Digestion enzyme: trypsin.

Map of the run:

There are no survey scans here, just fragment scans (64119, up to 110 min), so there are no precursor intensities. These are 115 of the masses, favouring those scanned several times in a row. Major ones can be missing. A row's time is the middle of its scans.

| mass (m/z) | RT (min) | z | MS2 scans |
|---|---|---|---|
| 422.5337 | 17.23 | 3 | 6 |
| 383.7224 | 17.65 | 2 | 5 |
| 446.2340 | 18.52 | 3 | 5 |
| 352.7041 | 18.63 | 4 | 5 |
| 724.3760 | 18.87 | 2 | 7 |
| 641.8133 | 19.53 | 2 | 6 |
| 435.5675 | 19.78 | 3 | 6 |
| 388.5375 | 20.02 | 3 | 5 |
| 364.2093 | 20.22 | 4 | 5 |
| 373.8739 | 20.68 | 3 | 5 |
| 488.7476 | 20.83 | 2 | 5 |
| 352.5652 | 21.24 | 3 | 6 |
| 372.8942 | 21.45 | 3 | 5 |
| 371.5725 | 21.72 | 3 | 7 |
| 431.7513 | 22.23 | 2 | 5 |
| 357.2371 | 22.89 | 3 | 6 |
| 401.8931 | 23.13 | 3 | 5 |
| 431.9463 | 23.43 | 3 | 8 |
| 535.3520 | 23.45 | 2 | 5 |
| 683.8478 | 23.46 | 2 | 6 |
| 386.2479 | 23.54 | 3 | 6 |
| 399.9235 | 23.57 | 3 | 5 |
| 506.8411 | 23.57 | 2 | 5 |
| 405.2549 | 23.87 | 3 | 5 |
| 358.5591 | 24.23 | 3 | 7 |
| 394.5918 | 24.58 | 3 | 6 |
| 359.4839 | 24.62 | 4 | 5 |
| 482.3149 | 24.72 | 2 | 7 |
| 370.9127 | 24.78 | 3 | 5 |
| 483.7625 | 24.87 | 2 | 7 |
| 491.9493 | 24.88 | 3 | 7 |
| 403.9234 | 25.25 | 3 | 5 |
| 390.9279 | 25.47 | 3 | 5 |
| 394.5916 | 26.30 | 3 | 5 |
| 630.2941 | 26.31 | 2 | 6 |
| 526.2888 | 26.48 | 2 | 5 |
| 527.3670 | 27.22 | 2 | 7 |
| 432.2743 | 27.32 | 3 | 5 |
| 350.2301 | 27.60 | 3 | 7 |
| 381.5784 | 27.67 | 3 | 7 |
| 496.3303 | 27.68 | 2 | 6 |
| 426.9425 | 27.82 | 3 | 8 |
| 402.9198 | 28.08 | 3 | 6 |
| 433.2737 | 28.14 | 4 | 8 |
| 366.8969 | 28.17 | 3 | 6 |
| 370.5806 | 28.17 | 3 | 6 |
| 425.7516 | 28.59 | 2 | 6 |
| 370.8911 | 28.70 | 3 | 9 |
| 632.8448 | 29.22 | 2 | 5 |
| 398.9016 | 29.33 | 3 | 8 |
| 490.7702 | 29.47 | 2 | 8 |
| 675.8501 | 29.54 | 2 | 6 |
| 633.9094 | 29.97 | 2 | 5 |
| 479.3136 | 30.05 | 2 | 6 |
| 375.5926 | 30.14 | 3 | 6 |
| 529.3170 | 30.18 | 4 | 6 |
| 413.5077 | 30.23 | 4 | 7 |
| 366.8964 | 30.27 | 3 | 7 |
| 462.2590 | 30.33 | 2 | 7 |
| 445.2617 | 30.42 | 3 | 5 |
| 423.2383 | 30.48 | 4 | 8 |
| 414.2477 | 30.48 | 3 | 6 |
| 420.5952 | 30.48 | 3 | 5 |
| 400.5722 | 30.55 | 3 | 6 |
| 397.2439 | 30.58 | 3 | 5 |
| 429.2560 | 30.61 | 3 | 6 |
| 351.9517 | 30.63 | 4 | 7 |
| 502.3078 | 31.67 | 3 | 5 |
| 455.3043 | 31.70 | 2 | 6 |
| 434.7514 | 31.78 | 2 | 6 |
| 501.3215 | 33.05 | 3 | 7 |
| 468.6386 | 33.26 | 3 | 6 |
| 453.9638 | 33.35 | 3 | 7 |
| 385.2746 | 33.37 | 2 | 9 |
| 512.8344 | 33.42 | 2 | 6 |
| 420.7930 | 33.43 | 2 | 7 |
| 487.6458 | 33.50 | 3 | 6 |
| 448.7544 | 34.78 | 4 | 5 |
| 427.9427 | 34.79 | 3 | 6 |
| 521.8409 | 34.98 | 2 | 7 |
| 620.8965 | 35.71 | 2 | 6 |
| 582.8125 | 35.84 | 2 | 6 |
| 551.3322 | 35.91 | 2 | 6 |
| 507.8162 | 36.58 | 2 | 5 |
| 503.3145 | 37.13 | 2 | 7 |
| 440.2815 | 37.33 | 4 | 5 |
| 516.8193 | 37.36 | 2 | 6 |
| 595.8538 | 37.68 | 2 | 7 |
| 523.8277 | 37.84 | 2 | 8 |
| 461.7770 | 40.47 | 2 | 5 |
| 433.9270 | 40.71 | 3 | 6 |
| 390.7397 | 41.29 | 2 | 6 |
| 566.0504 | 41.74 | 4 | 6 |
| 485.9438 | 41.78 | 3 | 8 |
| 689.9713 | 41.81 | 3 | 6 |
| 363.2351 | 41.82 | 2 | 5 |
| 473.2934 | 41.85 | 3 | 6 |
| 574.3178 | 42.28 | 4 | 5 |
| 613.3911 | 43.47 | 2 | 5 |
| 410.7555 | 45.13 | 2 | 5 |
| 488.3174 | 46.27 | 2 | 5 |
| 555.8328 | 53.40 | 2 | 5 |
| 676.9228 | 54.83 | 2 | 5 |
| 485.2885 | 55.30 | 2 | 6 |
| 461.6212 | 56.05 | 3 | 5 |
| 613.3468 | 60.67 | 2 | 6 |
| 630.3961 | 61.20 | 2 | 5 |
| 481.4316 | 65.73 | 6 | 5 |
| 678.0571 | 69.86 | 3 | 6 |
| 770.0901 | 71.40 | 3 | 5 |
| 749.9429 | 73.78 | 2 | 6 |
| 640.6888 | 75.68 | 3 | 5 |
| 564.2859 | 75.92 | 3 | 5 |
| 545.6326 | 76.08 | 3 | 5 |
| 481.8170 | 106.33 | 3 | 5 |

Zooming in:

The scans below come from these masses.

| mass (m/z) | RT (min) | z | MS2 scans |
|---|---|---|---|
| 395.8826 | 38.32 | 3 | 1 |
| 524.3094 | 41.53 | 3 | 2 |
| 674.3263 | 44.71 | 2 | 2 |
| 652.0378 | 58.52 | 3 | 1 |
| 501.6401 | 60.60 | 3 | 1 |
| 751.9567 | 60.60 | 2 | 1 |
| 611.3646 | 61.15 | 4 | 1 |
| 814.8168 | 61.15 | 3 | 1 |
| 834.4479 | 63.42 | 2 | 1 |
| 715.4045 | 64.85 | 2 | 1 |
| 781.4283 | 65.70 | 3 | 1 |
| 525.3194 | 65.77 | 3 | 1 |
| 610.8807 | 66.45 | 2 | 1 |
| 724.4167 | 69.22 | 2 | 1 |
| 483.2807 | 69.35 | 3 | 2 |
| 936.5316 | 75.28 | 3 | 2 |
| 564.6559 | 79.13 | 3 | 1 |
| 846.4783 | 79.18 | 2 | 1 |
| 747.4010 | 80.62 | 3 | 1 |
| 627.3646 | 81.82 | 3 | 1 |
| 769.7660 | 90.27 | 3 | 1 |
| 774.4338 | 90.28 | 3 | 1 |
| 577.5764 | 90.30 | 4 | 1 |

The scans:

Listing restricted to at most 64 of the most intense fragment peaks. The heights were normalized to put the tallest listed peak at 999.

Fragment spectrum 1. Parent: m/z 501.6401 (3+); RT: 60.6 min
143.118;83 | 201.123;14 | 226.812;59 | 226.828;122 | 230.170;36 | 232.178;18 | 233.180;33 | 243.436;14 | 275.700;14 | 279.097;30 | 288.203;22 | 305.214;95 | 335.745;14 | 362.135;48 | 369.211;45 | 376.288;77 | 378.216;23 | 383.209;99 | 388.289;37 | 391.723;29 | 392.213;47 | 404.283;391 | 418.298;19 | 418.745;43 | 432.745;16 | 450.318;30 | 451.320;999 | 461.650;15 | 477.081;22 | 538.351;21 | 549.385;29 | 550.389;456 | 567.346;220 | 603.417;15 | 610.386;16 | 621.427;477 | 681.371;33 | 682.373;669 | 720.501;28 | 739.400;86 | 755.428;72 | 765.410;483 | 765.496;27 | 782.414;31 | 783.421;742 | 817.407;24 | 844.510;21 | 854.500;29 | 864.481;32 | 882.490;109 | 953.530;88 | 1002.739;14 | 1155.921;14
Hits:
1. (+304.21)-VYDTVAVK(+304.21) (almost certain)
Fragment annotation:
y1	451.320
y2	550.389
y2^2	275.700
y3	621.427
y4	720.501
b1	404.283
b2	567.346
b3	682.373
b4	783.421
b5	882.490
b6	953.530
y3-18	603.417
b4-18	765.410
b5-18	864.481
a1	376.288
a4	755.428
a5	854.500
internal-TV	201.123
internal-YD	279.097
intact tag	305.214

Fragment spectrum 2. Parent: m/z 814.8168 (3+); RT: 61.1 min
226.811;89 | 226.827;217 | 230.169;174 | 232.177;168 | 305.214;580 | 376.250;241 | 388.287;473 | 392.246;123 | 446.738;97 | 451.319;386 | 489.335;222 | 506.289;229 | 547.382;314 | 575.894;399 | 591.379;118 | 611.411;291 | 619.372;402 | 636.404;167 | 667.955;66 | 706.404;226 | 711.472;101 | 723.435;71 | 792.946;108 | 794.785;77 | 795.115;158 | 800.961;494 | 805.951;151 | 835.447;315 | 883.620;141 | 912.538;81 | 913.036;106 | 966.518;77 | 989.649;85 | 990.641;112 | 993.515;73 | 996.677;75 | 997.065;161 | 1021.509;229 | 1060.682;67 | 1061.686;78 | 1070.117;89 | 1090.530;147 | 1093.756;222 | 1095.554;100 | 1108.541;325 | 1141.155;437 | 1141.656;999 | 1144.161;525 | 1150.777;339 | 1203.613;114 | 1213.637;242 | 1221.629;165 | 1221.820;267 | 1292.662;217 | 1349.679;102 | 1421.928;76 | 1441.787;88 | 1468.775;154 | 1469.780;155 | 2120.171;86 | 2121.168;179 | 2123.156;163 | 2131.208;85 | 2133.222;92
Hits:
1. (+304.21)-SNISEGESIAGPLK(+304.21)K(+304.21) (almost certain)
Fragment annotation:
y1	451.319
y2	883.620
y4	1093.756
y4^2	547.382
y5	1150.777
y5^2	575.894
y6	1221.820
y6^2	611.411
y7^2	667.955
y8	1421.928
y8^2	711.472
y12^2	912.538
b1	392.246
b2	506.289
b3	619.372
b4	706.404
b5	835.447
b7	1021.509
b8	1108.541
b9	1221.629
b10	1292.662
b11	1349.679
b8-18	1090.530
b9-18	1203.613
a3	591.379
a7	993.515
intact tag	305.214
y12^2 iso1	913.036

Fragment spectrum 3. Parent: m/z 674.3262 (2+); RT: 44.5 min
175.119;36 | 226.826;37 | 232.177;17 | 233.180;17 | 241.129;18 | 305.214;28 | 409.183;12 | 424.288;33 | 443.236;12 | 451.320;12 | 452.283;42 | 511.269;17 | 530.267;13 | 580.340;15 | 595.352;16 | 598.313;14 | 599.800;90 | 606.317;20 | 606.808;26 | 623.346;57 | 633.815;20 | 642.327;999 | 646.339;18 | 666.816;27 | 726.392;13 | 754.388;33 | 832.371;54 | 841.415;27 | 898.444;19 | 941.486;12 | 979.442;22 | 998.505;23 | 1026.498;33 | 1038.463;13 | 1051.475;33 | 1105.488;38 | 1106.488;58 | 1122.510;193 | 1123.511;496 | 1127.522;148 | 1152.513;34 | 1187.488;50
Hits:
1. (+304.21)-FGNMSGQM(+15.99)R (highly likely)
Fragment annotation:
y1	175.119
b1	452.283
b3	623.346
b4	754.388
b5	841.415
b6	898.444
b7	1026.498
y4-64	443.236
y5-64	530.267
y8-64	832.371
b3-17	606.317
a1	424.288
a3	595.352
a4	726.392
a7	998.505
parent-64^2	642.327
intact tag	305.214

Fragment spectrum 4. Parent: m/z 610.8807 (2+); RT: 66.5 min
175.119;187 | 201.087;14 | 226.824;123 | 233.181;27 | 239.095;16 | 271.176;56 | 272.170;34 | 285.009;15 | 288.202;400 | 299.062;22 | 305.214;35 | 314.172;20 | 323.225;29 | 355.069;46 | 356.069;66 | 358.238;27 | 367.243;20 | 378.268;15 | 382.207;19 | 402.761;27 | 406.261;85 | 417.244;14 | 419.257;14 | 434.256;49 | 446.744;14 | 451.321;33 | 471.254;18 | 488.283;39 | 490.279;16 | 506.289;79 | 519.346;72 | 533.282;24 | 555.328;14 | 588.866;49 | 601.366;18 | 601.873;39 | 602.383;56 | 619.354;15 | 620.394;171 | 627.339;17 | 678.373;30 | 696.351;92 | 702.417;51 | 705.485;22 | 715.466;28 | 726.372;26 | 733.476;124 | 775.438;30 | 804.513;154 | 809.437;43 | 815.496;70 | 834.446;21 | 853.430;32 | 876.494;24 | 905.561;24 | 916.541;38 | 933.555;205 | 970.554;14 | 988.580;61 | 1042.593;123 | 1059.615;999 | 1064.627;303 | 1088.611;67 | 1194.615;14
Hits:
1. (+304.21)-TITIAELR (almost certain)
Fragment annotation:
y1	175.119
y2	288.202
y3	417.244
y4	488.283
y5	601.366
y6	702.417
y7	815.496
b1	406.261
b2	519.346
b3	620.394
b4	733.476
b5	804.513
b6	933.555
y2-17	271.176
y4-17	471.254
b3-18	602.383
b4-18	715.466
a1	378.268
a4	705.485
a6	905.561
parent-18^2	601.873
internal-IAE	314.172
intact tag	305.214

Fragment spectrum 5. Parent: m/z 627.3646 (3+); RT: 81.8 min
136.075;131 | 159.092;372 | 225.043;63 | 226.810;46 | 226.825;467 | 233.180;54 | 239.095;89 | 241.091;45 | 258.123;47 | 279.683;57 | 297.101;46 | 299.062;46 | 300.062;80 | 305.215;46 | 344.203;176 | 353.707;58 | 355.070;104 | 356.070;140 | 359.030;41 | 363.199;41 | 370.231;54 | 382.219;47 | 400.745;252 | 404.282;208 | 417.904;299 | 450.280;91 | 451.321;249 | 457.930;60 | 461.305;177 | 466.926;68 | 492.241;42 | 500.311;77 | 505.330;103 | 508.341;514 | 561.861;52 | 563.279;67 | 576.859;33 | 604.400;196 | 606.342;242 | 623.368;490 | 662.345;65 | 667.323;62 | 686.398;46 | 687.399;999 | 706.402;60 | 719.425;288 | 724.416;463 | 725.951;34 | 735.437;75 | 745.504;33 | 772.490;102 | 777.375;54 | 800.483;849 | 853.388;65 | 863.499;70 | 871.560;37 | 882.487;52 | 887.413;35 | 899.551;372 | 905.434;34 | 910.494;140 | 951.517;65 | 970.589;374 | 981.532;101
Hits:
1. (+304.21)-VGPELVAWTDGK(+304.21) (almost certain)
Fragment annotation:
y1	451.321
y2	508.341
y3	623.368
y4	724.416
y5	910.494
y6	981.532
b1	404.282
b2	461.305
b4	687.399
b5	800.483
b6	899.551
b7	970.589
y3-17	606.342
y4-18	706.402
y4-18^2	353.707
a5	772.490
a6	871.560
internal-AW	258.123
imm W	159.092
intact tag	305.215

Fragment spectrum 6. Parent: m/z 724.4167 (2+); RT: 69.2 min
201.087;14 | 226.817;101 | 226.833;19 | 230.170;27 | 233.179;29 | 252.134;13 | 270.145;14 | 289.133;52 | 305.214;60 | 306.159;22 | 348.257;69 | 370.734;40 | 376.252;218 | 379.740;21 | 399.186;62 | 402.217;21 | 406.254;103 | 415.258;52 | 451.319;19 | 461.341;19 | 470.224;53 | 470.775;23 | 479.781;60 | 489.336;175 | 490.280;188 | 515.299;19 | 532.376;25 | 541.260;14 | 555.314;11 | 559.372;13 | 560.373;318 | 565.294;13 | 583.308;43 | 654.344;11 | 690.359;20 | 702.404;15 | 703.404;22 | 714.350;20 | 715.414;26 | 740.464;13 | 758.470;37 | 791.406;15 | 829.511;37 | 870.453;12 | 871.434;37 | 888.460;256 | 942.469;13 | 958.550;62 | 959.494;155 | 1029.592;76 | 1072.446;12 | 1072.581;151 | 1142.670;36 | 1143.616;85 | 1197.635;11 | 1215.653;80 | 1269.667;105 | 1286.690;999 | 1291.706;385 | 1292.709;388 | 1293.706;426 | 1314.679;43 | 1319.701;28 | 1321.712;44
Hits:
1. (+304.21)-ALAPTAEALMR (almost certain)
Fragment annotation:
y2	306.159
y4	490.280
y6	690.359
y7	791.406
y8	888.460
y9	959.494
y10	1072.581
b1	376.252
b2	489.336
b3	560.373
b5	758.470
b6	829.511
b7	958.550
b8	1029.592
b9	1142.670
y2-17	289.133
y3-17	402.217
y8-18	870.453
y8-17	871.434
y9-17	942.469
b5-18	740.464
a1	348.257
a2	461.341
a3	532.376
parent-18^2	715.414
internal-APT-18	252.134
internal-APT	270.145
internal-PTAE	399.186
internal-PTAEA	470.224
internal-PTAEAL	583.308
intact tag	305.214

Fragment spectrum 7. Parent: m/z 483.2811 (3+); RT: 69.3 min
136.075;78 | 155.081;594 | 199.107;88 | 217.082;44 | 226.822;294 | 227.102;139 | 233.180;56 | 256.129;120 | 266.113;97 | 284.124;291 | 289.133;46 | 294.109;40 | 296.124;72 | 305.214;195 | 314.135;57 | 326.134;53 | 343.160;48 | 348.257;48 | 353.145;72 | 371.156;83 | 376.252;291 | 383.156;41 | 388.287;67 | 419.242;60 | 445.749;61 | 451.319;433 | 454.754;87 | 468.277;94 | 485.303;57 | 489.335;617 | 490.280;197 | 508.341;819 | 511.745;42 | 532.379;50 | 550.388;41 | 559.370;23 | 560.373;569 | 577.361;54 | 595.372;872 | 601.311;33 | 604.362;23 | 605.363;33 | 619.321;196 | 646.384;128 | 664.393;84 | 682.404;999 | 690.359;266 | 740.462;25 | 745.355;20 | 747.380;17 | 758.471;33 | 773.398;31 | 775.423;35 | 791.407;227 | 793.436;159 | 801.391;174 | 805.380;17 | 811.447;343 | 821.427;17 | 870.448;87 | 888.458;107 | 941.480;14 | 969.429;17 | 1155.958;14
The same neutral mass as scan 6, at another charge and at about the same time. Shared peaks include scan 6's b1, b2, b3, b5, y4, y6, y7 and y8.
Hits:
1. (+304.21)-ALAPTAEALMR (almost certain)
Fragment annotation:
y3	419.242
y4	490.280
y5	619.321
y6	690.359
y7	791.407
y8	888.458
b1	376.252
b2	489.335
b3	560.373
b5	758.471
y2-17	289.133
y5-18	601.311
y7-18	773.398
y8-18	870.448
y9-18	941.480
b5-18	740.462
a1	348.257
a3	532.379
intact tag	305.214

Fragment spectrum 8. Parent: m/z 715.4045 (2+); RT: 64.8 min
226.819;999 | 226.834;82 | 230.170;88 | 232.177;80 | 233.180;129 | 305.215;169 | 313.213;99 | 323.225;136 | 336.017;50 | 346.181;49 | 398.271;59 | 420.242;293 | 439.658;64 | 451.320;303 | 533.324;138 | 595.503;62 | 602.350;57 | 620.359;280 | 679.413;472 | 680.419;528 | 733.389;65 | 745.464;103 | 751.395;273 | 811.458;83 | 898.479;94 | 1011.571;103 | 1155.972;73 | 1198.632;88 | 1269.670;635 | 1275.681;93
Hits:
1. (+304.21)-DLSMPMK(+304.21) (highly likely)
Fragment annotation:
y1	451.320
y3	679.413
b1	420.242
b2	533.324
b3	620.359
b4	751.395
b3-18	602.350
b4-18	733.389
intact tag	305.215

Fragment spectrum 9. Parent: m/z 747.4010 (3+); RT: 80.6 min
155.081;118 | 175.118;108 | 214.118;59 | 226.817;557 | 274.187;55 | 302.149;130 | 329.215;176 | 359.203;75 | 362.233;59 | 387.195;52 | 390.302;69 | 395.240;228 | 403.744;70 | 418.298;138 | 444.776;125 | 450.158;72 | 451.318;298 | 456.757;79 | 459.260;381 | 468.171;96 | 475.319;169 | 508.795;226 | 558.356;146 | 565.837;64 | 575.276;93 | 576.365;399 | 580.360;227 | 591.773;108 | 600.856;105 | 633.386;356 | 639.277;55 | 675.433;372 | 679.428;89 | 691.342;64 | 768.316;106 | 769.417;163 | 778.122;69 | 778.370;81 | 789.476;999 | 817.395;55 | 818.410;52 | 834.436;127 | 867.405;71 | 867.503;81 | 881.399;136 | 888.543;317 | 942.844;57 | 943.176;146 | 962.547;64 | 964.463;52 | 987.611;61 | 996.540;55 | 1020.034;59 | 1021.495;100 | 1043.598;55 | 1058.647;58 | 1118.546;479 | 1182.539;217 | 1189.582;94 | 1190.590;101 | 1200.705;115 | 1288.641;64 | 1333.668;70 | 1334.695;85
Hits:
1. (+304.21)-GITVNVVAPGFIETDM(+15.99)TR (almost certain)
Fragment annotation:
y1	175.118
y5	639.277
y6	768.316
y7	881.399
y10	1182.539
y10^2	591.773
b1	362.233
b2	475.319
b3	576.365
b4	675.433
b5	789.476
b6	888.543
b7	987.611
b8	1058.647
y3-64	359.203
y5-64	575.276
y8-64	964.463
y9-64	1021.495
y10-64	1118.546
y11-64	1189.582
y12-64	1288.641
b3-18	558.356
internal-PGF	302.149
y11-64 iso1	1190.590

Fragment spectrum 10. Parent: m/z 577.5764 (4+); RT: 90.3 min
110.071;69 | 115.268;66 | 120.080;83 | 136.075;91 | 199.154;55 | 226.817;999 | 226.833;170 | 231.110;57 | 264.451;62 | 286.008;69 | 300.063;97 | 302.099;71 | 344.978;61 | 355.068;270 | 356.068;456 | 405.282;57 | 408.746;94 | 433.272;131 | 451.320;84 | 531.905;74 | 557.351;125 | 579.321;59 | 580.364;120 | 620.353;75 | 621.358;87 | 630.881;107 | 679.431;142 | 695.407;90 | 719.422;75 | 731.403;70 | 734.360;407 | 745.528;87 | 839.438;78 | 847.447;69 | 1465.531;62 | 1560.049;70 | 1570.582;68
Hits:
1. (+304.21)-QGEDLAEFILAHVEK(+304.21) (almost certain)
Fragment annotation:
y1	451.320
y2	580.364
y3	679.431
y4^2	408.746
y7^2	557.351
y8^2	630.881
y9^2	695.407
b1	433.272
b4	734.360
b5	847.447
a1	405.282
internal-GED	302.099
imm H	110.071
imm F	120.080

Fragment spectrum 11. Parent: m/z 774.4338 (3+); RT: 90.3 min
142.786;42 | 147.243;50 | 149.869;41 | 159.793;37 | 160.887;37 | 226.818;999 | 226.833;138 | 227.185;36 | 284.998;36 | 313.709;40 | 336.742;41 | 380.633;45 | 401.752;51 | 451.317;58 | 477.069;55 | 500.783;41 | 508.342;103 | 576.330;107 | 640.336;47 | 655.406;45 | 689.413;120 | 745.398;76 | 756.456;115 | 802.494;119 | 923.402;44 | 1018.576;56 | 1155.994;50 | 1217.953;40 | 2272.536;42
Hits:
1. (+304.21)-EAAIISEIDGYVTFGK(+304.21) (almost certain)
Fragment annotation:
y1	451.317
y2	508.342
y3	655.406
y4	756.456
b3	576.330
b4	689.413
b5	802.494
b7	1018.576
y6-18^2	500.783

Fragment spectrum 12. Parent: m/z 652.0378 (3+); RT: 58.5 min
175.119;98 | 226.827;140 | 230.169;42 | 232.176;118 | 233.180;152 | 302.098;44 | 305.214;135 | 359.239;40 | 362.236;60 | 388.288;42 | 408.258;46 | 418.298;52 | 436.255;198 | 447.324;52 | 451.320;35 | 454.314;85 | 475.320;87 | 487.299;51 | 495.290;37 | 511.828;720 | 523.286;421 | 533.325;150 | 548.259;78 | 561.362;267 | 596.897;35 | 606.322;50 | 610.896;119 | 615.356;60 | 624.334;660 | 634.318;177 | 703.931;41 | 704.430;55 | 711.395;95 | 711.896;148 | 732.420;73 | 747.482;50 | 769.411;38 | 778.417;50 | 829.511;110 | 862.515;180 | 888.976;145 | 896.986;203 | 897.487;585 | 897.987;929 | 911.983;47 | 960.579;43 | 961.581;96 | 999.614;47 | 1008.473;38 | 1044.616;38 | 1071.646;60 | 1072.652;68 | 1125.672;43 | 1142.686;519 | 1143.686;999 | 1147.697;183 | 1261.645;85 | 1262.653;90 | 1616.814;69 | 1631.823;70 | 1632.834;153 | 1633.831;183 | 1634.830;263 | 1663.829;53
Hits:
1. (+304.21)-LDAQLK(+304.21)EQMNR (highly likely)
Fragment annotation:
y1	175.119
y4	548.259
y9^2	711.395
b1	418.298
b2	533.325
b4	732.420
b7^2	703.931
a4	704.430
intact tag	305.214
y9^2 iso1	711.896

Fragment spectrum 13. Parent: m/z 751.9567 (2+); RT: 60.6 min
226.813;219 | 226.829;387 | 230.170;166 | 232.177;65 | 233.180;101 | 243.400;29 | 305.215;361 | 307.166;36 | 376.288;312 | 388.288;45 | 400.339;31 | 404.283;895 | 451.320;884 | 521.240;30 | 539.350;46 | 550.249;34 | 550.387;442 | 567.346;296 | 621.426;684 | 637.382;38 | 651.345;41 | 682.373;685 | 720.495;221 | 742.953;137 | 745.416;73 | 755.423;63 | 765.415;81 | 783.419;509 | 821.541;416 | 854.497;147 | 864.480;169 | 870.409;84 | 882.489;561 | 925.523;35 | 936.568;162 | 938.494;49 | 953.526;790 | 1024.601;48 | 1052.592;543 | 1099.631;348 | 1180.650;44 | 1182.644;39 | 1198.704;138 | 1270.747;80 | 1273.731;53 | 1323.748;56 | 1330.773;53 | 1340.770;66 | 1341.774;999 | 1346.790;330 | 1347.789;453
The same neutral mass as scan 1, in a different charge state and at about the same time. Shared peaks include that scan's b3, b4, b5, b6, y1, y2, y3 and y4.
Hits:
1. (+304.21)-VYDTVAVK(+304.21) (almost certain)
Fragment annotation:
y1	451.320
y2	550.387
y3	621.426
y4	720.495
y5	821.541
y6	936.568
y7	1099.631
b1	404.283
b2	567.346
b3	682.373
b4	783.419
b5	882.489
b6	953.526
b7	1052.592
b4-18	765.415
b5-18	864.480
a1	376.288
a2	539.350
a4	755.423
a5	854.497
a7	1024.601
parent-18^2	742.953
intact tag	305.215

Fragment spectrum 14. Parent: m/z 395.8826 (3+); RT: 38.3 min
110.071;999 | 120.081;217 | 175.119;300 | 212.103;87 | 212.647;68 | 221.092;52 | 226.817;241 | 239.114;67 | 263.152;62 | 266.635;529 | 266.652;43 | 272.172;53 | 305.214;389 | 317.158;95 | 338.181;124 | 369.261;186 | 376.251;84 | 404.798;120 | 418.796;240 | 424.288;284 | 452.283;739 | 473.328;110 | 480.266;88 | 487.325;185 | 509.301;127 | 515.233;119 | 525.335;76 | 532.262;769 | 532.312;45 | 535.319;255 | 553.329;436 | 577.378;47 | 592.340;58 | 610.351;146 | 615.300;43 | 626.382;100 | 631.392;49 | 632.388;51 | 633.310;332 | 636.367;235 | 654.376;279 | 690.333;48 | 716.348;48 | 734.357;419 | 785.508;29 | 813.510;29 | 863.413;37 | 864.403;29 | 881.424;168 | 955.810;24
Hits:
1. (+304.21)-FTTHGYR (almost certain)
Fragment annotation:
y1	175.119
y2	338.181
y4	532.262
y4^2	266.635
y5	633.310
y5^2	317.158
y6	734.357
b1	452.283
b2	553.329
b3	654.376
y4-17	515.233
y5-18	615.300
y6-18	716.348
b2-18	535.319
b3-18	636.367
a1	424.288
a2	525.335
a3	626.382
internal-GY	221.092
internal-TH	239.114
imm H	110.071
imm F	120.081
intact tag	305.214

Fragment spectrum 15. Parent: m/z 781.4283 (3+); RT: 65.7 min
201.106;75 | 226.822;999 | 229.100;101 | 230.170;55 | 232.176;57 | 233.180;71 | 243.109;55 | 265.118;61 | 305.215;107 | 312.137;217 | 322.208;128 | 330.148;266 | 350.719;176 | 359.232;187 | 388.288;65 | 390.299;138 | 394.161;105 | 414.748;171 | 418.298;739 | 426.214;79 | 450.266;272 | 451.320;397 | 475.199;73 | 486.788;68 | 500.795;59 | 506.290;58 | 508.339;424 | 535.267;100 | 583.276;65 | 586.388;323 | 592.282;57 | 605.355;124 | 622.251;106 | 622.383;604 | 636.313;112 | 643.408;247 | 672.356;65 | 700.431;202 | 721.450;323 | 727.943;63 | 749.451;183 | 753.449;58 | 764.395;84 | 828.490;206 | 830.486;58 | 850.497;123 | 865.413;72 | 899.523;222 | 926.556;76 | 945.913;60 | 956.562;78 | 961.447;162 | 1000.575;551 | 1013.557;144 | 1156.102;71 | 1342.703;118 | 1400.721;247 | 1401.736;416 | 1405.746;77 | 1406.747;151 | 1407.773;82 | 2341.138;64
Hits:
1. (+304.21)-LPAGGQATPMTYEVNGK(+304.21) (almost certain)
Fragment annotation:
y1	451.320
y2	508.339
y3	622.383
y4	721.450
y5	850.497
y6	1013.557
y9	1342.703
b1	418.298
b3	586.388
b4	643.408
b5	700.431
b6	828.490
b7	899.523
b8	1000.575
y3-17	605.355
a1	390.299
internal-PM-28	201.106
internal-PM	229.100
internal-GGQ	243.109
internal-TY	265.118
internal-TPM-18	312.137
internal-TPM	330.148
internal-TYE	394.161
internal-PMTYE	622.251
intact tag	305.215

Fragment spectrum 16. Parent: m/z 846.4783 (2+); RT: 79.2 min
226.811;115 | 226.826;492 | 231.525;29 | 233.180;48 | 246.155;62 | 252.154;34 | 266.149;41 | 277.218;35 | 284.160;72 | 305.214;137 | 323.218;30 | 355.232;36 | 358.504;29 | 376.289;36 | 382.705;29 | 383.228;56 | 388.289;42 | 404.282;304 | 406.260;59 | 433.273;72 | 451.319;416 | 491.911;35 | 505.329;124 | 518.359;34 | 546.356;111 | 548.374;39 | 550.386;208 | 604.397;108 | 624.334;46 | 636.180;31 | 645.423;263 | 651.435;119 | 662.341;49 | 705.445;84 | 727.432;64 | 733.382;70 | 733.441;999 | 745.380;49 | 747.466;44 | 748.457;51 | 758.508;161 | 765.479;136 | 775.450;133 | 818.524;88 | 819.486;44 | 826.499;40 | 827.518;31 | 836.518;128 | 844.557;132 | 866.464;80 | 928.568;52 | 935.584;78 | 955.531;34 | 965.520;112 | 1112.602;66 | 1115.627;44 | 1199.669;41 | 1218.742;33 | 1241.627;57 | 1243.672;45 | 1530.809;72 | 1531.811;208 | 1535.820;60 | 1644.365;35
Hits:
1. (+304.21)-TMSLEVFEK(+304.21) (highly likely)
Fragment annotation:
y1	451.319
y3	727.432
y4	826.499
y5	955.531
b1	406.260
b3	624.334
b5	866.464
b6	965.520
b7	1112.602
b8	1241.627
intact tag	305.214

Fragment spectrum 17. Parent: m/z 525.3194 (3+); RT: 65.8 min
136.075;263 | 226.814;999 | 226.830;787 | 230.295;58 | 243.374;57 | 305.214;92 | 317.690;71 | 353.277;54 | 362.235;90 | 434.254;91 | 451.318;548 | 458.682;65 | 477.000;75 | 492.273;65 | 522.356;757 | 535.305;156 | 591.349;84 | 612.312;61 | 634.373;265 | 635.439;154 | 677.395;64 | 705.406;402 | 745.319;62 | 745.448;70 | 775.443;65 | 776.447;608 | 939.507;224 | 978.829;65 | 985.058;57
Hits:
1. (+304.21)-Q(+0.98)TVAAYIAK(+304.21) (almost certain)
Fragment annotation:
y1	451.318
y2	522.356
y3	635.439
b1	434.254
b2	535.305
b3	634.373
b4	705.406
b5	776.447
b6	939.507
imm Y	136.075
intact tag	305.214

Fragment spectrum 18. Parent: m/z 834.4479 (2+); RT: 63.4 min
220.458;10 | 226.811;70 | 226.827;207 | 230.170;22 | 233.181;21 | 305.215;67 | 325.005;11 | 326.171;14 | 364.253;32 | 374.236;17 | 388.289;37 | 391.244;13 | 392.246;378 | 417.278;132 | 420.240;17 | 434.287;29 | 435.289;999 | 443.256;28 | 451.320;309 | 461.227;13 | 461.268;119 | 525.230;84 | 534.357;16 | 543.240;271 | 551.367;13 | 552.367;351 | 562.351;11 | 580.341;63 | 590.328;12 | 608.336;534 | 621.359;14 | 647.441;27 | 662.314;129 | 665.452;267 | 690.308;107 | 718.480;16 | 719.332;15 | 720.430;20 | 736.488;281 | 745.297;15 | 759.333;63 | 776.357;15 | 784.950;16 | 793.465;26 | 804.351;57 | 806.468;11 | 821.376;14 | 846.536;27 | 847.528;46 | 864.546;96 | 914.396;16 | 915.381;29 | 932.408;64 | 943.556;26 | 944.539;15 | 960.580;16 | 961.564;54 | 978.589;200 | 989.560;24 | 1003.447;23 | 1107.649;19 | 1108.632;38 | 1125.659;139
Hits:
1. (+304.21)-SC(+47.98)FNQALTK(+304.21) (highly likely)
Fragment annotation:
y1	451.320
y2	552.367
y3	665.452
y4	736.488
y5	864.546
y6	978.589
y7	1125.659
b1	392.246
b2	543.240
b3	690.308
b4	804.351
b5	932.408
b6	1003.447
y2-18	534.357
y3-18	647.441
y4-18	718.480
y5-18	846.536
y5-17	847.528
y6-18	960.580
y6-17	961.564
y7-18	1107.649
y7-17	1108.632
b2-18	525.230
b5-18	914.396
b5-17	915.381
a1	364.253
a3	662.314
a4	776.357
intact tag	305.215

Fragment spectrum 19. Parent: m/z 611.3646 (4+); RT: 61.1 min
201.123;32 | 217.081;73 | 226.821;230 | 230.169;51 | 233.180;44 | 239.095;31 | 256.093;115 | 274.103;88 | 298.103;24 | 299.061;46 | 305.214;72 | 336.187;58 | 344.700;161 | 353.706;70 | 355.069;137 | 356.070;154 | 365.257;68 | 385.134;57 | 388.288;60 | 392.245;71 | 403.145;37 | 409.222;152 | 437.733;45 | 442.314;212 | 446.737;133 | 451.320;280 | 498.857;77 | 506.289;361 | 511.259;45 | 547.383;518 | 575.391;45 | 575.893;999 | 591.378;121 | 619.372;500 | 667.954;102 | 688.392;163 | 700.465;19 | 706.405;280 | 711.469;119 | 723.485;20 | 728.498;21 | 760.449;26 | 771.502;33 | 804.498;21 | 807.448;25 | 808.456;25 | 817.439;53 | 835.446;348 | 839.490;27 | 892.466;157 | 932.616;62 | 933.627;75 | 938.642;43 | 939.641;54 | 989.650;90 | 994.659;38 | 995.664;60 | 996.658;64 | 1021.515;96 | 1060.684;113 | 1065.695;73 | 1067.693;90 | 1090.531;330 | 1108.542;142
The same neutral mass as scan 2, at another charge and at about the same time. The peaks in common include scan 2's b5, b7, b8, y1, y4^2, y5^2, y7^2 and y8^2.
Hits:
1. (+304.21)-SNISEGESIAGPLK(+304.21)K(+304.21) (almost certain)
Fragment annotation:
y1	451.320
y2^2	442.314
y3^2	498.857
y4^2	547.383
y4^3	365.257
y5^2	575.893
y7^2	667.954
y8^2	711.469
y10^2	804.498
b1	392.245
b2	506.289
b3	619.372
b4	706.405
b5	835.446
b6	892.466
b7	1021.515
b8	1108.542
b4-18	688.392
b5-18	817.439
b8-18	1090.531
a3	591.378
a5	807.448
internal-IS	201.123
internal-SE	217.081
internal-SEG-18	256.093
internal-SEG	274.103
internal-SEGE	403.145
internal-GPLK(+304.21)	700.465
intact tag	305.214
a5 iso1	808.456

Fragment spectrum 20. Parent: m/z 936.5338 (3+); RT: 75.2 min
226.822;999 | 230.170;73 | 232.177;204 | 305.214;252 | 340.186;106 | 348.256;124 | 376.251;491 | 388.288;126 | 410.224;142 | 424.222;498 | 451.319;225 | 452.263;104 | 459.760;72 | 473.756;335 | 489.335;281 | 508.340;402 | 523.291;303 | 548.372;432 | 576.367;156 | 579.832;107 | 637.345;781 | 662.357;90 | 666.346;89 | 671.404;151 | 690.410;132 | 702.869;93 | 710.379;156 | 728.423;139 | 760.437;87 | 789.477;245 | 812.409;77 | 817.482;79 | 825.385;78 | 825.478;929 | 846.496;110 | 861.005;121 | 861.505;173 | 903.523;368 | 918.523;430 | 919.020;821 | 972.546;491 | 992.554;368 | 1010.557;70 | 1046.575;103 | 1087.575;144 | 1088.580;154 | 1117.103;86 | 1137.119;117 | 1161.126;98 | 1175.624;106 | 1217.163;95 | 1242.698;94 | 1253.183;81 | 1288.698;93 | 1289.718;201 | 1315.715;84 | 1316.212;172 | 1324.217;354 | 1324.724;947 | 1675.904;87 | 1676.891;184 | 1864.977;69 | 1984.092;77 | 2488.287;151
Hits:
1. (+304.21)-ALSGGVGAEELK(+304.21)DFPGYGK(+304.21) (almost certain)
Fragment annotation:
y1	451.319
y2	508.340
y3	671.404
y4	728.423
y5	825.478
y6	972.546
y7	1087.575
y8^2	760.437
b1	376.251
b2	489.335
b3	576.367
b5	690.410
b6	789.477
b7	846.496
b9	1046.575
b10	1175.624
b11	1288.698
b12^2	861.005
b13^2	918.523
a1	348.256
a3	548.372
intact tag	305.214
b12^2 iso1	861.505
b13^2 iso1	919.020
y7 iso1	1088.580

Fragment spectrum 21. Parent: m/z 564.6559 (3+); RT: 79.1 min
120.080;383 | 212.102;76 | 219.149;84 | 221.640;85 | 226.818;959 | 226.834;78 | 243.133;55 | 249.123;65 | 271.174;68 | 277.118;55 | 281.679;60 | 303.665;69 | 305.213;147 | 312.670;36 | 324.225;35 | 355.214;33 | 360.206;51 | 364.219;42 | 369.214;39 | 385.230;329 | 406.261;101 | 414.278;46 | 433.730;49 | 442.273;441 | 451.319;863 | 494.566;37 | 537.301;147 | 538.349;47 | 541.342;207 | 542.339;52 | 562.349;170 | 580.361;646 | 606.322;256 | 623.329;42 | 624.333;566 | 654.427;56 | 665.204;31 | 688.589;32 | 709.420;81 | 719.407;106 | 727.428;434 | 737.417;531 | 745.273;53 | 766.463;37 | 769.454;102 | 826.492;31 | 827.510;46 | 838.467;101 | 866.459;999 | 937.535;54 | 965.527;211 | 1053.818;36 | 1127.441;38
Same neutral mass as scan 16, in a different charge state and at about the same time. Shared peaks include that scan's b1, b3, b5, b6, y1, y3 and y4.
Hits:
1. (+304.21)-TMSLEVFEK(+304.21) (almost certain)
Fragment annotation:
y1	451.319
y2	580.361
y3	727.428
y3^2	364.219
y4	826.492
b1	406.261
b2	537.301
b3	624.333
b4	737.417
b5	866.459
b6	965.527
y2-18	562.349
y2-18^2	281.679
y3-18	709.420
y3-18^2	355.214
y5-18	937.535
b3-18	606.322
b4-18	719.407
a5	838.467
internal-LE	243.133
internal-FE-28	249.123
internal-FE	277.118
imm F	120.080
intact tag	305.213

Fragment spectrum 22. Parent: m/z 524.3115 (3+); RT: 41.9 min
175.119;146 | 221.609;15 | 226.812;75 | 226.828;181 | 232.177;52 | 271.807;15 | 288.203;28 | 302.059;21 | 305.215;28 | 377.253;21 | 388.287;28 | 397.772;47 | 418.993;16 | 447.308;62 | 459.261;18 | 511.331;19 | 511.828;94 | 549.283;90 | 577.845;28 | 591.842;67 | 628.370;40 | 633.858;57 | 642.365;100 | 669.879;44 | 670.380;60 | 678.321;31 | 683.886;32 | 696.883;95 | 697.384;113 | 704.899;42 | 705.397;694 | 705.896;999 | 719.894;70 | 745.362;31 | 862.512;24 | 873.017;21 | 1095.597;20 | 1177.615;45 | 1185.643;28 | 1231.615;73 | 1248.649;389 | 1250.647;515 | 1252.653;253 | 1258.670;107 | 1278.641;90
Hits:
1. (+304.21)-GK(+304.21)VEC(+57.02)TLR (highly likely)
Fragment annotation:
y1	175.119
y2	288.203
y4	549.283
y5	678.321
b2^2	397.772
b3^2	447.308
b4^2	511.828
b5^2	591.842
b6^2	642.365
b6-17^2	633.858
intact tag	305.215

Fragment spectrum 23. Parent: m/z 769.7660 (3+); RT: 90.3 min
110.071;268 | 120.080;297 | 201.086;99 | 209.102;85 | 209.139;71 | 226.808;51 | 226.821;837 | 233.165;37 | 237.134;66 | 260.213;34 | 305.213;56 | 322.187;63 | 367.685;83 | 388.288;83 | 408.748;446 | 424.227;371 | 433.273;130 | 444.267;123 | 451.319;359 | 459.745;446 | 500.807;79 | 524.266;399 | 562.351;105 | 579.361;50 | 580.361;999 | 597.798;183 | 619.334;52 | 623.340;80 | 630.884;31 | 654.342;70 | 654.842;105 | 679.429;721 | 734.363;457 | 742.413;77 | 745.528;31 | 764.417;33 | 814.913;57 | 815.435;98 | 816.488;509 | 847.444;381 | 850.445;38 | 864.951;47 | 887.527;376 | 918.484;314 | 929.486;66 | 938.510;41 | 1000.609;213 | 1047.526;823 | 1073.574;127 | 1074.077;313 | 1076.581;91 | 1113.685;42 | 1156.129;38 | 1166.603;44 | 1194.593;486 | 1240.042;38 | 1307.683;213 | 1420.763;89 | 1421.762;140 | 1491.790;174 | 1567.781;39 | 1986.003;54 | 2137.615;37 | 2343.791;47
Same neutral mass as scan 10, in a different charge state and at about the same time. Recurring here: that scan's b1, b4, b5, y1, y2, y3, y4^2 and y8^2.
Hits:
1. (+304.21)-QGEDLAEFILAHVEK(+304.21) (almost certain)
Fragment annotation:
y1	451.319
y2	580.361
y3	679.429
y4	816.488
y4^2	408.748
y5	887.527
y5^2	444.267
y6	1000.609
y6^2	500.807
y7	1113.685
y8^2	630.884
b1	433.273
b3	619.334
b4	734.363
b5	847.444
b6	918.484
b7	1047.526
b8	1194.593
b9	1307.683
b10	1420.763
b11	1491.790
y2-18	562.351
a8	1166.603
internal-AE	201.086
internal-AH	209.102
internal-HV-28	209.139
internal-HV	237.134
internal-LAH	322.187
imm H	110.071
imm F	120.080
intact tag	305.213
b10 iso1	1421.762

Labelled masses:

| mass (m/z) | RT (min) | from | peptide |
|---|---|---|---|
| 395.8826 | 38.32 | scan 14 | (+304.21)-FTTHGYR |
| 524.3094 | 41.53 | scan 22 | (+304.21)-GK(+304.21)VEC(+57.02)TLR |
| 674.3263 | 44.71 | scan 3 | (+304.21)-FGNMSGQM(+15.99)R |
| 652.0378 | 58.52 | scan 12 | (+304.21)-LDAQLK(+304.21)EQMNR |
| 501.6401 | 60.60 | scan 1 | (+304.21)-VYDTVAVK(+304.21) |
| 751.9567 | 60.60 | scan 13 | (+304.21)-VYDTVAVK(+304.21) |
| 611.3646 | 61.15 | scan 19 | (+304.21)-SNISEGESIAGPLK(+304.21)K(+304.21) |
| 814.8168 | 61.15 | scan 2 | (+304.21)-SNISEGESIAGPLK(+304.21)K(+304.21) |
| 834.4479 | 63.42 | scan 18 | (+304.21)-SC(+47.98)FNQALTK(+304.21) |
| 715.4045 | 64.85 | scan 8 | (+304.21)-DLSMPMK(+304.21) |
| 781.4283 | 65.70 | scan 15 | (+304.21)-LPAGGQATPMTYEVNGK(+304.21) |
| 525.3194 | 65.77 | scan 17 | (+304.21)-Q(+0.98)TVAAYIAK(+304.21) |
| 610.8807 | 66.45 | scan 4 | (+304.21)-TITIAELR |
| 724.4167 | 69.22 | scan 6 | (+304.21)-ALAPTAEALMR |
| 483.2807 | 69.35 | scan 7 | (+304.21)-ALAPTAEALMR |
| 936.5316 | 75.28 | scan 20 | (+304.21)-ALSGGVGAEELK(+304.21)DFPGYGK(+304.21) |
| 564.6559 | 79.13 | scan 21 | (+304.21)-TMSLEVFEK(+304.21) |
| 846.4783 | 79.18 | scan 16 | (+304.21)-TMSLEVFEK(+304.21) |
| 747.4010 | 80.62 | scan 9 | (+304.21)-GITVNVVAPGFIETDM(+15.99)TR |
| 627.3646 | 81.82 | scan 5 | (+304.21)-VGPELVAWTDGK(+304.21) |
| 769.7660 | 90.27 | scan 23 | (+304.21)-QGEDLAEFILAHVEK(+304.21) |
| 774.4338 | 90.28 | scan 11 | (+304.21)-EAAIISEIDGYVTFGK(+304.21) |
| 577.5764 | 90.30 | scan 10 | (+304.21)-QGEDLAEFILAHVEK(+304.21) |